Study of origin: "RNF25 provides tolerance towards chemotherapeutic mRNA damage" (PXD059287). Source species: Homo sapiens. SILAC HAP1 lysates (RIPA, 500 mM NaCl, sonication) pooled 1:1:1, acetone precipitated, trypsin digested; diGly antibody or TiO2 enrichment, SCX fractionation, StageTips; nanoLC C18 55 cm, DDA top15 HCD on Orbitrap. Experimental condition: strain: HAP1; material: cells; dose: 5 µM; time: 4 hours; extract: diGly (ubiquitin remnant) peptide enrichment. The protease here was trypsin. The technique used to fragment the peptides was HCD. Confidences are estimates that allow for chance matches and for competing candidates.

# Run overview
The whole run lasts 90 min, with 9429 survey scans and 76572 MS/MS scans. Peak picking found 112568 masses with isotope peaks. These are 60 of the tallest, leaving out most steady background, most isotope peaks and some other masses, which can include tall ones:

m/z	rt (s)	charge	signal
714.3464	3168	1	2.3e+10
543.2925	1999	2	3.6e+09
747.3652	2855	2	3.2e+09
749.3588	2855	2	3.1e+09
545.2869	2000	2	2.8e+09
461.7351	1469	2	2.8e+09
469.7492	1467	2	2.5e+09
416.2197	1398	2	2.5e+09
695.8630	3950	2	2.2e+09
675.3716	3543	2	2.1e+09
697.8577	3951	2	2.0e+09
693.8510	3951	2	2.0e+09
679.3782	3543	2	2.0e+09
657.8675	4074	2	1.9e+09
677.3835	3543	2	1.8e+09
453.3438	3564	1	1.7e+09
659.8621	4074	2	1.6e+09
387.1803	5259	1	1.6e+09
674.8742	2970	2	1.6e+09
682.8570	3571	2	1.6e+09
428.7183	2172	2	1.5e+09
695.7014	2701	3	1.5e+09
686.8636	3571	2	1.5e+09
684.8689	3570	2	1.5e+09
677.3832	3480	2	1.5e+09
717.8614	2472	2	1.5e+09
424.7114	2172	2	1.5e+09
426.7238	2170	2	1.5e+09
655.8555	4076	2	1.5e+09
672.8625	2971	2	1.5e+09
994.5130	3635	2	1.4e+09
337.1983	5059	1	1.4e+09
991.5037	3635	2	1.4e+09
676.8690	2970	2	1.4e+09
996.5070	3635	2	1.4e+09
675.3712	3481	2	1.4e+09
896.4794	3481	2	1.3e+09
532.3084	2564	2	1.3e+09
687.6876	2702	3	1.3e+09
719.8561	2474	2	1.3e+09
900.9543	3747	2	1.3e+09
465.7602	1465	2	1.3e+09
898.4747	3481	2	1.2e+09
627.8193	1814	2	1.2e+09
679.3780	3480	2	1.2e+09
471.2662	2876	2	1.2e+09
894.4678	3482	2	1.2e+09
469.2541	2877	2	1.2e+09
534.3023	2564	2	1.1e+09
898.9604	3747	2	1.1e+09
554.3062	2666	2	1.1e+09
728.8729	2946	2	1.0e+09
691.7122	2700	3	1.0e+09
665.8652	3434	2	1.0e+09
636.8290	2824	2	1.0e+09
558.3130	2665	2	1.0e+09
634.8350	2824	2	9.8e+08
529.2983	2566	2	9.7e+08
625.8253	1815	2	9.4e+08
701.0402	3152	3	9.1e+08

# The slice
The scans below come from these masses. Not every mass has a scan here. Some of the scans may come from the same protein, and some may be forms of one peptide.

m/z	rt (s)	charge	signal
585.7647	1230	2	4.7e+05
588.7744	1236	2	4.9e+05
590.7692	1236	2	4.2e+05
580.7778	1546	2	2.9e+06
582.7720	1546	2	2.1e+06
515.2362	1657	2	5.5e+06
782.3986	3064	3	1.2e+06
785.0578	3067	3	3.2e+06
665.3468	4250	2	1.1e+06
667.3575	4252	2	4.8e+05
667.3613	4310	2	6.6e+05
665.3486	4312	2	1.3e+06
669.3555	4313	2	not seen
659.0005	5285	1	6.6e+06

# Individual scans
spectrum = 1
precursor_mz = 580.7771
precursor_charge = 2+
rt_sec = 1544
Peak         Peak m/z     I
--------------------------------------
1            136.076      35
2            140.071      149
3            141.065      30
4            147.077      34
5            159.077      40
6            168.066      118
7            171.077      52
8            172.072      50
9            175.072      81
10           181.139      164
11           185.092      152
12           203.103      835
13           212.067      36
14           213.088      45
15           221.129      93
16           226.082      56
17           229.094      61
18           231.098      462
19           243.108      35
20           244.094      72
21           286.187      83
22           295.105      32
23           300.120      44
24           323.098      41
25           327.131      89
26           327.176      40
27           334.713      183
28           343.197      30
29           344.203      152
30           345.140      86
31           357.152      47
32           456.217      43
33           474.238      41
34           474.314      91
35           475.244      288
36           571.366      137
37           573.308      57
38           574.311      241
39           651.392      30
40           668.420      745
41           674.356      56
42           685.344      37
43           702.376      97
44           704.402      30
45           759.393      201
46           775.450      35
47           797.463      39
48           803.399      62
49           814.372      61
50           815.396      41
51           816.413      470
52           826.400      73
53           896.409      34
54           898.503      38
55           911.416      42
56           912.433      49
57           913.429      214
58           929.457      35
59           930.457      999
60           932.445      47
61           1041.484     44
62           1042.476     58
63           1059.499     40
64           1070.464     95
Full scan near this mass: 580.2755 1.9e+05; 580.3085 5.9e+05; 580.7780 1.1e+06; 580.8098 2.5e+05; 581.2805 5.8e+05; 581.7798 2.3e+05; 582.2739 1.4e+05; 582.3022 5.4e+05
Likeliest peptide: TENGGQVMYR(+6) 99%
Identified fragments: [(181.139, "y1+"), (344.203, "y2+"), (475.244, "y3+"), (574.311, "y4+"), (702.376, "y5+"), (759.393, "y6+"), (816.413, "y7+"), (930.457, "y8+"), (1059.499, "y9+"), (231.098, "b2+"), (345.140, "b3+"), (327.176, "y2-NH3+"), (685.344, "y5-NH3+"), (913.429, "y8-NH3+"), (1041.484, "y9-H2O+"), (1042.476, "y9-NH3+"), (213.088, "b2-H2O+"), (327.131, "b3-H2O+"), (203.103, "a2+"), (172.072, "int. NG"), (226.082, "int. EN-H2O"), (229.094, "int. NGG"), (243.108, "int. GGQ"), (244.094, "int. EN"), (357.152, "int. NGGQ"), (136.076, "imm. Y")]

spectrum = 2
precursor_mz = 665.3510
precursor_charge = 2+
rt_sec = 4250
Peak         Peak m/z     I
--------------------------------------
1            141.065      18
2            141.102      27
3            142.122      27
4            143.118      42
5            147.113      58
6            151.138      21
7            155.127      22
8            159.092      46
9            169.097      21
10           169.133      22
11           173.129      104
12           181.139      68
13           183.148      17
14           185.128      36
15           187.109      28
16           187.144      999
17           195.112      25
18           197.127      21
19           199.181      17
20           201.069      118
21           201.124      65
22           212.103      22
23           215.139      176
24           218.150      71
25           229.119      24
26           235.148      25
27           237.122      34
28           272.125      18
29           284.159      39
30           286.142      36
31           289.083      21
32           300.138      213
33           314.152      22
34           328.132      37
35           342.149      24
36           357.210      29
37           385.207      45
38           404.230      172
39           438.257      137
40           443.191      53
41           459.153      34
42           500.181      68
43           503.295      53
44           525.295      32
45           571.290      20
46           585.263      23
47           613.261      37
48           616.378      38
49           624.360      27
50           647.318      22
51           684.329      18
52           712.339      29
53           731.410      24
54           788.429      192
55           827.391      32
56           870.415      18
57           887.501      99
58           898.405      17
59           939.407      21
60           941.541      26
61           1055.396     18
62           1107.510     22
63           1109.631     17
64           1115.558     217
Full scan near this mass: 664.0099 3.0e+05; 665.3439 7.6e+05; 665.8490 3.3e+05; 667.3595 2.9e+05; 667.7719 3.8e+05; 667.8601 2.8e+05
Likeliest peptide: TIC[+125.0477]VGDIVWAK 90%
Identified fragments: [(147.113, "y1+"), (218.150, "y2+"), (404.230, "y3+"), (503.295, "y4+"), (616.378, "y5+"), (731.410, "y6+"), (788.429, "y7+"), (887.501, "y8+"), (1115.558, "y9+"), (215.139, "b2+"), (443.191, "b3+"), (827.391, "b7+"), (201.124, "y2-NH3+"), (197.127, "b2-H2O+"), (187.144, "a2+"), (229.119, "int. DI"), (272.125, "int. VGD"), (286.142, "int. GDI"), (300.138, "int. C[+125.0477]V-CO"), (314.152, "int. IC[+125.0477]-CO"), (328.132, "int. C[+125.0477]V"), (342.149, "int. IC[+125.0477]"), (385.207, "int. VGDI"), (500.181, "int. C[+125.0477]VGD"), (159.092, "imm. W")]

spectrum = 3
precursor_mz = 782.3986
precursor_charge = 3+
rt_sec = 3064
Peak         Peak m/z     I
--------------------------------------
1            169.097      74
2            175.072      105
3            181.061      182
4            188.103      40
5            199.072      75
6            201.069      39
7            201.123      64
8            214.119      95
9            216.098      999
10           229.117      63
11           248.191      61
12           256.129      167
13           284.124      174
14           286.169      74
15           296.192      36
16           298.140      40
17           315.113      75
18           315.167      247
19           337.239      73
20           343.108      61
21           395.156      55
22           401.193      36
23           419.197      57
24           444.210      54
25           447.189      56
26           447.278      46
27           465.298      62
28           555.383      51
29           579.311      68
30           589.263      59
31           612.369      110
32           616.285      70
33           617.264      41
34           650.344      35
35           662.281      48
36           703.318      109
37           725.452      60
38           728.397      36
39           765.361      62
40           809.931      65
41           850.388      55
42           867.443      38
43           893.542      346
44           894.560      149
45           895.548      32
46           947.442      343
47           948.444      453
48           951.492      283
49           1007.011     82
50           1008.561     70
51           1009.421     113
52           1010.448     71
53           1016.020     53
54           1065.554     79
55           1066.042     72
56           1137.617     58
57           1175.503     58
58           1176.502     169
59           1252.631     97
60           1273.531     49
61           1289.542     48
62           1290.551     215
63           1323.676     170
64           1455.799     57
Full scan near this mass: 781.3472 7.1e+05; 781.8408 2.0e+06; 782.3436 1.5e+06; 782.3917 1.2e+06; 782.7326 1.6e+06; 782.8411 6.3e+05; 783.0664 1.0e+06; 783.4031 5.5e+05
Likeliest peptide: SQVEPADYK(+4)ADEDPALFQSVK(+4) 99%
Identified fragments: [(337.239, "y3+"), (465.298, "y4+"), (612.369, "y5+"), (725.452, "y6+"), (893.542, "y8+"), (447.278, "y8++"), (1008.561, "y9+"), (1137.617, "y10+"), (1252.631, "y11+"), (1323.676, "y12+"), (1455.799, "y13+"), (728.397, "y13++"), (809.931, "y14++"), (867.443, "y15++"), (951.492, "y17++"), (1016.020, "y18++"), (1065.554, "y19++"), (216.098, "b2+"), (315.167, "b3+"), (444.210, "b4+"), (1007.011, "y18-H2O++"), (199.072, "b2-NH3+"), (298.140, "b3-NH3+"), (188.103, "a2+"), (169.097, "int. PA"), (201.123, "int. VE-CO"), (229.117, "int. VE"), (284.124, "int. PAD"), (296.192, "int. YK(+4)"), (447.189, "int. PADY"), (579.311, "int. PADYK(+4)"), (650.344, "int. PADYK(+4)A")]

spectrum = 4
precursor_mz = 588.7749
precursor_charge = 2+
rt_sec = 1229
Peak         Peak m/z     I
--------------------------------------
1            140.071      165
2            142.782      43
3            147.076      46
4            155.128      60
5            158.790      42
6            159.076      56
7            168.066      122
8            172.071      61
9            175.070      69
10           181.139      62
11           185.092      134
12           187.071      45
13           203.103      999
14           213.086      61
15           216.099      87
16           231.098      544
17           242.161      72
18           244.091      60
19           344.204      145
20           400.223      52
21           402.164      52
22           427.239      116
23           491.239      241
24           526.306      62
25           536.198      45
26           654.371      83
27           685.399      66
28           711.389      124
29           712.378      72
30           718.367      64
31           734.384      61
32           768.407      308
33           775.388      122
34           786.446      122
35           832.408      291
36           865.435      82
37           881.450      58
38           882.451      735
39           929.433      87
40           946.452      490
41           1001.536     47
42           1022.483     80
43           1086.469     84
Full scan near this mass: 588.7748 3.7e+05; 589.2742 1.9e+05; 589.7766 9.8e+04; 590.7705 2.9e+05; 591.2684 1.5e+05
Compared with scan 1, this peptide measures about 16.00 Da heavier. The peaks in common include scan 1's b2+, y1+ and y2+. Moved by the same mass: scan 1's y3+ to 491.239, y5+ to 718.367, y6+ to 775.388, y7+ to 832.408, y8+ to 946.452.
Likeliest peptide: TENGGQVM(ox)YR(+6) 99%
Identified fragments: [(181.139, "y1+"), (344.204, "y2+"), (491.239, "y3+"), (718.367, "y5+"), (775.388, "y6+"), (832.408, "y7+"), (946.452, "y8+"), (231.098, "b2+"), (402.164, "b4+"), (427.239, "y3-CH4SO+"), (526.306, "y4-CH4SO+"), (654.371, "y5-CH4SO+"), (711.389, "y6-CH4SO+"), (768.407, "y7-CH4SO+"), (882.451, "y8-CH4SO+"), (929.433, "y8-NH3+"), (213.086, "b2-H2O+"), (203.103, "a2+"), (172.071, "int. NG")]

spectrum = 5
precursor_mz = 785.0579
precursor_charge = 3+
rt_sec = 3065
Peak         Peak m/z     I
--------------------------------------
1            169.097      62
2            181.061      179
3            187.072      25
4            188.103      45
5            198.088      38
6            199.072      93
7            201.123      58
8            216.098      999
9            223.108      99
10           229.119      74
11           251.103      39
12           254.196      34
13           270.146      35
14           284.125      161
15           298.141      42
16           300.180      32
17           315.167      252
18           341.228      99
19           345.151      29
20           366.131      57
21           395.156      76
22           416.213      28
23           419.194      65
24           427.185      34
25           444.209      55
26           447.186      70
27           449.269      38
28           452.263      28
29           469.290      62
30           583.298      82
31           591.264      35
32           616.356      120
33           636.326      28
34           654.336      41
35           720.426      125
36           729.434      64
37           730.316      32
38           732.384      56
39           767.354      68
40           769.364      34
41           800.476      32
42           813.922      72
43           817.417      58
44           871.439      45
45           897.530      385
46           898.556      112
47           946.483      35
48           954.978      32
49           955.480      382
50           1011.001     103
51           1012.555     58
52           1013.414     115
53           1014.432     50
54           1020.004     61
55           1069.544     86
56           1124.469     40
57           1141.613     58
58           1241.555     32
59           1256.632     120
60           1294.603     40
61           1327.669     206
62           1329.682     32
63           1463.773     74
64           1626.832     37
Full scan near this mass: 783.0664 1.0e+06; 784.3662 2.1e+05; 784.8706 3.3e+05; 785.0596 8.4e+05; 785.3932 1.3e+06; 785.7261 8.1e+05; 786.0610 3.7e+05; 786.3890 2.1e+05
Against scan 3, the neutral mass is about 7.98 Da heavier. Shared peaks include scan 3's b2+, b3+ and b4+. Shifted by that mass, divided by the ion's charge: that scan's y13+ to 1463.773, y13++ to 732.384, y14++ to 813.922, y15++ to 871.439, y17++ to 955.480.
Likeliest peptide: SQVEPADYK(+8)ADEDPALFQSVK(+8) 99%
Identified fragments: [(254.196, "y2+"), (341.228, "y3+"), (469.290, "y4+"), (616.356, "y5+"), (729.434, "y6+"), (800.476, "y7+"), (897.530, "y8+"), (449.269, "y8++"), (1012.555, "y9+"), (1141.613, "y10+"), (1256.632, "y11+"), (1327.669, "y12+"), (1463.773, "y13+"), (732.384, "y13++"), (1626.832, "y14+"), (813.922, "y14++"), (871.439, "y15++"), (955.480, "y17++"), (1020.004, "y18++"), (1069.544, "y19++"), (216.098, "b2+"), (315.167, "b3+"), (444.209, "b4+"), (452.263, "y4-NH3+"), (946.483, "y17-H2O++"), (1011.001, "y18-H2O++"), (198.088, "b2-H2O+"), (199.072, "b2-NH3+"), (298.141, "b3-NH3+"), (427.185, "b4-NH3+"), (188.103, "a2+"), (416.213, "a4+"), (169.097, "int. PA"), (187.072, "int. AD"), (201.123, "int. VE-CO"), (229.119, "int. VE"), (284.125, "int. PAD"), (300.180, "int. YK(+8)"), (447.186, "int. PADY"), (583.298, "int. PADYK(+8)"), (654.336, "int. PADYK(+8)A")]

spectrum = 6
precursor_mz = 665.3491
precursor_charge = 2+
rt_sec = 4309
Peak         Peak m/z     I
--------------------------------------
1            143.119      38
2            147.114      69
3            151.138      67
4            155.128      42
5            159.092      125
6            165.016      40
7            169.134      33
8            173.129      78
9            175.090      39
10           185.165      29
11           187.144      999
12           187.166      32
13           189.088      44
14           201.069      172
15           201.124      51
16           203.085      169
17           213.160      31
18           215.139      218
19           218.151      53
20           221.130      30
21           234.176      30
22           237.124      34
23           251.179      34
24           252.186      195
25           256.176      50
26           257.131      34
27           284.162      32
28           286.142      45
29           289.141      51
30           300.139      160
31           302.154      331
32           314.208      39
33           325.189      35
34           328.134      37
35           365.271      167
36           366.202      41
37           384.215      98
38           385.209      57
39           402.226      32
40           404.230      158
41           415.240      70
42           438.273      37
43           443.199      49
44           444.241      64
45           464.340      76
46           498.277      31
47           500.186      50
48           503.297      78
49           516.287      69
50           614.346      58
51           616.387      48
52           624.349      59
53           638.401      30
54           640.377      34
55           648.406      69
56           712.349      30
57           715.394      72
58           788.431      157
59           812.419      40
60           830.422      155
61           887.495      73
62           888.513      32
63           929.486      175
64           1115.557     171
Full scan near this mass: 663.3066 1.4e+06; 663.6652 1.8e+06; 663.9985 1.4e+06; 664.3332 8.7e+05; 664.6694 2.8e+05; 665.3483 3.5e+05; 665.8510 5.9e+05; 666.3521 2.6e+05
The same precursor as scan 2. Recurring here: scan 2's y1+, y2+, y3+, y4+, y5+, y7+, y8+ and y9+.
Likeliest peptide: TIC[+125.0477]VGDIVWAK 90%
Identified fragments: [(147.114, "y1+"), (218.151, "y2+"), (404.230, "y3+"), (503.297, "y4+"), (616.387, "y5+"), (366.202, "y6++"), (788.431, "y7+"), (887.495, "y8+"), (1115.557, "y9+"), (215.139, "b2+"), (443.199, "b3+"), (201.124, "y2-NH3+"), (187.144, "a2+"), (286.142, "int. GDI"), (385.209, "int. VGDI"), (159.092, "imm. W")]

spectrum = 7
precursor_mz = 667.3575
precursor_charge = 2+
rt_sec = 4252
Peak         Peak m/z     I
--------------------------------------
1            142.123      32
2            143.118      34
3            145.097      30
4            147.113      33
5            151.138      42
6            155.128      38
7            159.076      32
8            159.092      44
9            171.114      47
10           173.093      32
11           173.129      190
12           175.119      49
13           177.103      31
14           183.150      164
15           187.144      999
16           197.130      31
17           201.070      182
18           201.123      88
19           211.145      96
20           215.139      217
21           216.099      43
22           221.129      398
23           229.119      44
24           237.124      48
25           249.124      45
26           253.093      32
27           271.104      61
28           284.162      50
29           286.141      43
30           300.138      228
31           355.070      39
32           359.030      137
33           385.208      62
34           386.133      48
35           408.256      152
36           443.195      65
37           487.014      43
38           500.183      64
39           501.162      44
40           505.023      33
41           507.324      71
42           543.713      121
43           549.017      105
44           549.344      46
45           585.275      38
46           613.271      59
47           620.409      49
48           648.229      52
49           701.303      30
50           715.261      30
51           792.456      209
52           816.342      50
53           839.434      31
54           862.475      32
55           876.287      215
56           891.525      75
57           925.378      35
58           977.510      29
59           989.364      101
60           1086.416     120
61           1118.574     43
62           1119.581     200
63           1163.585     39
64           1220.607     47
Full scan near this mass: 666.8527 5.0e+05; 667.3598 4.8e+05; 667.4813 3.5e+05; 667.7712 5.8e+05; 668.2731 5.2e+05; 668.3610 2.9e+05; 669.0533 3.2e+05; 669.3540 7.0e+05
Relative to scan 2, the neutral mass is about 4.01 Da heavier. Shared peaks include scan 2's b2+ and b3+. Moved by the same mass: that scan's y7+ to 792.456, y8+ to 891.525, y9+ to 1119.581.
Likeliest peptide: TIC[+125.0477]VGDIVWAK[+4.0251] 80%
Identified fragments: [(151.138, "y1+"), (408.256, "y3+"), (507.324, "y4+"), (620.409, "y5+"), (792.456, "y7+"), (891.525, "y8+"), (1119.581, "y9+"), (215.139, "b2+"), (443.195, "b3+"), (197.130, "b2-H2O+"), (187.144, "a2+"), (286.141, "int. GDI"), (385.208, "int. VGDI"), (500.183, "int. C[+125.0477]VGD"), (159.092, "imm. W")]

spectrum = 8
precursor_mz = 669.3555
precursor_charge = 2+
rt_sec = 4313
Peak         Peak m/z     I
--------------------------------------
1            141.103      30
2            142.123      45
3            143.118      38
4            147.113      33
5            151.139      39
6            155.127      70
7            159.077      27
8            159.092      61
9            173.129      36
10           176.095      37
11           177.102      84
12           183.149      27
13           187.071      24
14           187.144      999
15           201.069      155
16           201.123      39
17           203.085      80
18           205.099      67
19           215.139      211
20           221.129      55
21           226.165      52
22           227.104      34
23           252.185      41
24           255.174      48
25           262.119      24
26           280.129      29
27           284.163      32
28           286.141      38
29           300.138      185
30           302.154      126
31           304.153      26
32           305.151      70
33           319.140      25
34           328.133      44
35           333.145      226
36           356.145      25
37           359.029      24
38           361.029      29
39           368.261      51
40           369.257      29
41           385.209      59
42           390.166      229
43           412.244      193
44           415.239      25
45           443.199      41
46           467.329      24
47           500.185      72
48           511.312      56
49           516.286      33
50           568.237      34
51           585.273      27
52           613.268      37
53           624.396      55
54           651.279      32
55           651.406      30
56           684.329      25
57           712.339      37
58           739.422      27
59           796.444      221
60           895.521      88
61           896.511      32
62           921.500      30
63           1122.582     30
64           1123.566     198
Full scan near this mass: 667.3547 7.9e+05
Relative to scan 2, the neutral mass is about 8.01 Da heavier. Recurring here: scan 2's b2+ and b3+. Shifted by that mass: scan 2's y1+ to 155.127, y2+ to 226.165, y3+ to 412.244, y4+ to 511.312, y5+ to 624.396.
Likeliest peptide: TIC[+125.0477]VGDIVWAK[+8.0142] 90%
Identified fragments: [(155.127, "y1+"), (226.165, "y2+"), (412.244, "y3+"), (511.312, "y4+"), (624.396, "y5+"), (739.422, "y6+"), (796.444, "y7+"), (895.521, "y8+"), (1123.566, "y9+"), (215.139, "b2+"), (443.199, "b3+"), (187.144, "a2+"), (286.141, "int. GDI"), (300.138, "int. C[+125.0477]V-CO"), (328.133, "int. C[+125.0477]V"), (385.209, "int. VGDI"), (500.185, "int. C[+125.0477]VGD"), (159.092, "imm. W")]

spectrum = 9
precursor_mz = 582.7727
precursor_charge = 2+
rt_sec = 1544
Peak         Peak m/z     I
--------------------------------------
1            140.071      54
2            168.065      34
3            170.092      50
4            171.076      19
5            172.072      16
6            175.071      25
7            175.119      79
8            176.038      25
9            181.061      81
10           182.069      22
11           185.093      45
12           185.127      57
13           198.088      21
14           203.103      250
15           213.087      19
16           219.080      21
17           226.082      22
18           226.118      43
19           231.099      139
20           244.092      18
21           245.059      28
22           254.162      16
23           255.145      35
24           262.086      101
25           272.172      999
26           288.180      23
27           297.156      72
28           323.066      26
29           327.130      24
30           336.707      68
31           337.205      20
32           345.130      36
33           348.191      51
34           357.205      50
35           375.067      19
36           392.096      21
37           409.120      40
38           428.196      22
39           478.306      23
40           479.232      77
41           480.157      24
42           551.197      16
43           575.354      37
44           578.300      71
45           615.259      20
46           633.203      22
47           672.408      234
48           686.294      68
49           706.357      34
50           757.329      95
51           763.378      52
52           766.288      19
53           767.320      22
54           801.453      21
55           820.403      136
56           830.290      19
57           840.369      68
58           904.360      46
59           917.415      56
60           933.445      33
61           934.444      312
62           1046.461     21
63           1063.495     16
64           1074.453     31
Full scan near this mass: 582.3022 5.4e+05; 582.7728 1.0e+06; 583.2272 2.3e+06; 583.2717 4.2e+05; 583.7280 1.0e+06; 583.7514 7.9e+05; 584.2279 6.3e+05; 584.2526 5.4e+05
Against scan 1, this peptide measures about 3.99 Da heavier. Recurring here: that scan's b2+. Shifted by that mass: scan 1's y1+ to 185.127, y2+ to 348.191, y3+ to 479.232, y4+ to 578.300, y5+ to 706.357.
Likeliest peptide: TENGGQVMYR(+10) 99%
Identified fragments: [(185.127, "y1+"), (348.191, "y2+"), (479.232, "y3+"), (578.300, "y4+"), (706.357, "y5+"), (763.378, "y6+"), (820.403, "y7+"), (934.444, "y8+"), (1063.495, "y9+"), (231.099, "b2+"), (917.415, "y8-NH3+"), (1046.461, "y9-NH3+"), (213.087, "b2-H2O+"), (327.130, "b3-H2O+"), (203.103, "a2+")]

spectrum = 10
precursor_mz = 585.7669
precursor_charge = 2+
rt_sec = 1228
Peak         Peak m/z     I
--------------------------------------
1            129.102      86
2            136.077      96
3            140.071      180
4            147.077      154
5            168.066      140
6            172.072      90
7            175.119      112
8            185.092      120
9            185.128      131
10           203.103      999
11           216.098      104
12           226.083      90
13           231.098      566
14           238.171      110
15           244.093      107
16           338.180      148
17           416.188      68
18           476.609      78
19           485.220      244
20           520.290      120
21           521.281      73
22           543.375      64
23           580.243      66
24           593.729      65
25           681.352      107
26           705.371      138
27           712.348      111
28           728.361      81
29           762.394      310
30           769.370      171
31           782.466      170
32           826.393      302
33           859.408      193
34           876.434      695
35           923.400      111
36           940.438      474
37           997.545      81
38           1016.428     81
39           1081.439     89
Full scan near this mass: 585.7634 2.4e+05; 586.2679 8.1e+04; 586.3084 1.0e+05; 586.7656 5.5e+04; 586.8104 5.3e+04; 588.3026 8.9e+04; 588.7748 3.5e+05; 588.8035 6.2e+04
Compared with scan 4, the neutral mass is about 6.02 Da lighter. Shared peaks include that scan's b2+. Moved by the same mass: that scan's y1+ to 175.119, y2+ to 338.180, y3+ to 485.220, y5+ to 712.348, y6+ to 769.370.
Likeliest peptide: TENGGQVM(ox)YR 99%
Identified fragments: [(175.119, "y1+"), (338.180, "y2+"), (485.220, "y3+"), (712.348, "y5+"), (769.370, "y6+"), (826.393, "y7+"), (940.438, "y8+"), (231.098, "b2+"), (520.290, "y4-CH4SO+"), (705.371, "y6-CH4SO+"), (762.394, "y7-CH4SO+"), (876.434, "y8-CH4SO+"), (923.400, "y8-NH3+"), (203.103, "a2+"), (172.072, "int. NG"), (216.098, "int. EN-CO"), (226.083, "int. EN-H2O"), (244.093, "int. EN"), (136.077, "imm. Y")]

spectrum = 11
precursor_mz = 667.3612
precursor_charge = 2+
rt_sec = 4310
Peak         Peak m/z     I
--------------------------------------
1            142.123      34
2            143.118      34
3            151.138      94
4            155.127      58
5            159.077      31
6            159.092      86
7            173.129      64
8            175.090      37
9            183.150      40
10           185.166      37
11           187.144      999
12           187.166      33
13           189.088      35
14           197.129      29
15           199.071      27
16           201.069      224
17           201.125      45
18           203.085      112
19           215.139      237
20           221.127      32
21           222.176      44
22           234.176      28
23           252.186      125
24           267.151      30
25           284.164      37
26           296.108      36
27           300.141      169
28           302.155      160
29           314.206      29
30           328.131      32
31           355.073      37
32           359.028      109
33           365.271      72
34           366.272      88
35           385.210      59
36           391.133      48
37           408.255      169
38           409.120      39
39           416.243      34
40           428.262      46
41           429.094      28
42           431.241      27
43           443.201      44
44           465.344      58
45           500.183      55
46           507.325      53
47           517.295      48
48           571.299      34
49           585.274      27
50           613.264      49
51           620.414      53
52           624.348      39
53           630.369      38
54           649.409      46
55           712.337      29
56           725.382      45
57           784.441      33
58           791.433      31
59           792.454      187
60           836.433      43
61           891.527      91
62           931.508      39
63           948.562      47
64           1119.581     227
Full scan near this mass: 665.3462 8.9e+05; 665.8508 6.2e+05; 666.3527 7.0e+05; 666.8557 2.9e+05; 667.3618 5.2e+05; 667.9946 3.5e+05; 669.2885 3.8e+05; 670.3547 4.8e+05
Relative to scan 2, the neutral mass is about 4.02 Da heavier. The peaks in common include that scan's b2+ and b3+. Moved by the same mass: that scan's y1+ to 151.138, y2+ to 222.176, y3+ to 408.255, y4+ to 507.325, y7+ to 792.454.
Likeliest peptide: TIC[+125.0477]VGDIVWAK[+4.0251] 90%
Identified fragments: [(151.138, "y1+"), (222.176, "y2+"), (408.255, "y3+"), (507.325, "y4+"), (620.414, "y5+"), (792.454, "y7+"), (891.527, "y8+"), (1119.581, "y9+"), (215.139, "b2+"), (443.201, "b3+"), (197.129, "b2-H2O+"), (187.144, "a2+"), (300.141, "int. C[+125.0477]V-CO"), (328.131, "int. C[+125.0477]V"), (385.210, "int. VGDI"), (500.183, "int. C[+125.0477]VGD"), (159.092, "imm. W")]

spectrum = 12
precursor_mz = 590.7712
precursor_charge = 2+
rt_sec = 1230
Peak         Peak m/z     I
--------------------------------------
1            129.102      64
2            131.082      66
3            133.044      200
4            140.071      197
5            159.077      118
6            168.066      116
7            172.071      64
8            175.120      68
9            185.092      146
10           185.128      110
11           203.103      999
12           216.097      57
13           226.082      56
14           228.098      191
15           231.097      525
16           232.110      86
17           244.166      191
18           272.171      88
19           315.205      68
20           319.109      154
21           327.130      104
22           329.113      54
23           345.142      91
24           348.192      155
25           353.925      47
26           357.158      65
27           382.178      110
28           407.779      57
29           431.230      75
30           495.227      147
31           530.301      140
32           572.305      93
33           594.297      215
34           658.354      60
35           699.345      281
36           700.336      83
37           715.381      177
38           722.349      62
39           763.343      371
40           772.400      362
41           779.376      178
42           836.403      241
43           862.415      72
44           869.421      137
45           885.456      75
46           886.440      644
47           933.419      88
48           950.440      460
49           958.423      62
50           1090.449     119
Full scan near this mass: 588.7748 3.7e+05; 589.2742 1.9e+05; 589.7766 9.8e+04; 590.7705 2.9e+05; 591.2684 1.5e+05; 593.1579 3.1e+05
Compared with scan 10, the neutral mass is about 10.01 Da heavier. The peaks in common include that scan's b2+. Shifted by that mass: that scan's y1+ to 185.128, y2+ to 348.192, y3+ to 495.227, y5+ to 722.349, y6+ to 779.376.
Likeliest peptide: TENGGQVM(ox)YR(+10) 99%
Identified fragments: [(185.128, "y1+"), (348.192, "y2+"), (495.227, "y3+"), (594.297, "y4+"), (722.349, "y5+"), (779.376, "y6+"), (836.403, "y7+"), (950.440, "y8+"), (231.097, "b2+"), (345.142, "b3+"), (431.230, "y3-CH4SO+"), (530.301, "y4-CH4SO+"), (658.354, "y5-CH4SO+"), (715.381, "y6-CH4SO+"), (772.400, "y7-CH4SO+"), (886.440, "y8-CH4SO+"), (933.419, "y8-NH3+"), (327.130, "b3-H2O+"), (203.103, "a2+"), (172.071, "int. NG")]

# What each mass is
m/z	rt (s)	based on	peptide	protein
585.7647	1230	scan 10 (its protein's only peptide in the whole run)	TENGGQVM(ox)YR	USF1 (rests on one peptide)
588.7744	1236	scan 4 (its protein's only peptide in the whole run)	TENGGQVM(ox)YR(+6)	USF1 (rests on one peptide)
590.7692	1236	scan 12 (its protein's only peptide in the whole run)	TENGGQVM(ox)YR(+10)	USF1 (rests on one peptide)
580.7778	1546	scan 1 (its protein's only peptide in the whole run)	TENGGQVMYR(+6)	USF1 (rests on one peptide)
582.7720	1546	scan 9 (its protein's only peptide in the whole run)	TENGGQVMYR(+10)	USF1 (rests on one peptide)
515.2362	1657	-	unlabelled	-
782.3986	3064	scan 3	SQVEPADYK(+4)ADEDPALFQSVK(+4)	PITPNB
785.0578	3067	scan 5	SQVEPADYK(+8)ADEDPALFQSVK(+8)	PITPNB
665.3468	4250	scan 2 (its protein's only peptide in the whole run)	TIC[+125.0477]VGDIVWAK	PWWP2A (rests on one peptide)
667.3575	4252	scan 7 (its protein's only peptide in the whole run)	TIC[+125.0477]VGDIVWAK[+4.0251] (uncertain)	PWWP2A, if the peptide is right (rests on one peptide)
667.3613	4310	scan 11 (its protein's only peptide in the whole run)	TIC[+125.0477]VGDIVWAK[+4.0251]	PWWP2A (rests on one peptide)
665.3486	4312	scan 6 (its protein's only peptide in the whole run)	TIC[+125.0477]VGDIVWAK	PWWP2A (rests on one peptide)
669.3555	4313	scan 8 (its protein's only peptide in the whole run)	TIC[+125.0477]VGDIVWAK[+8.0142]	PWWP2A (rests on one peptide)
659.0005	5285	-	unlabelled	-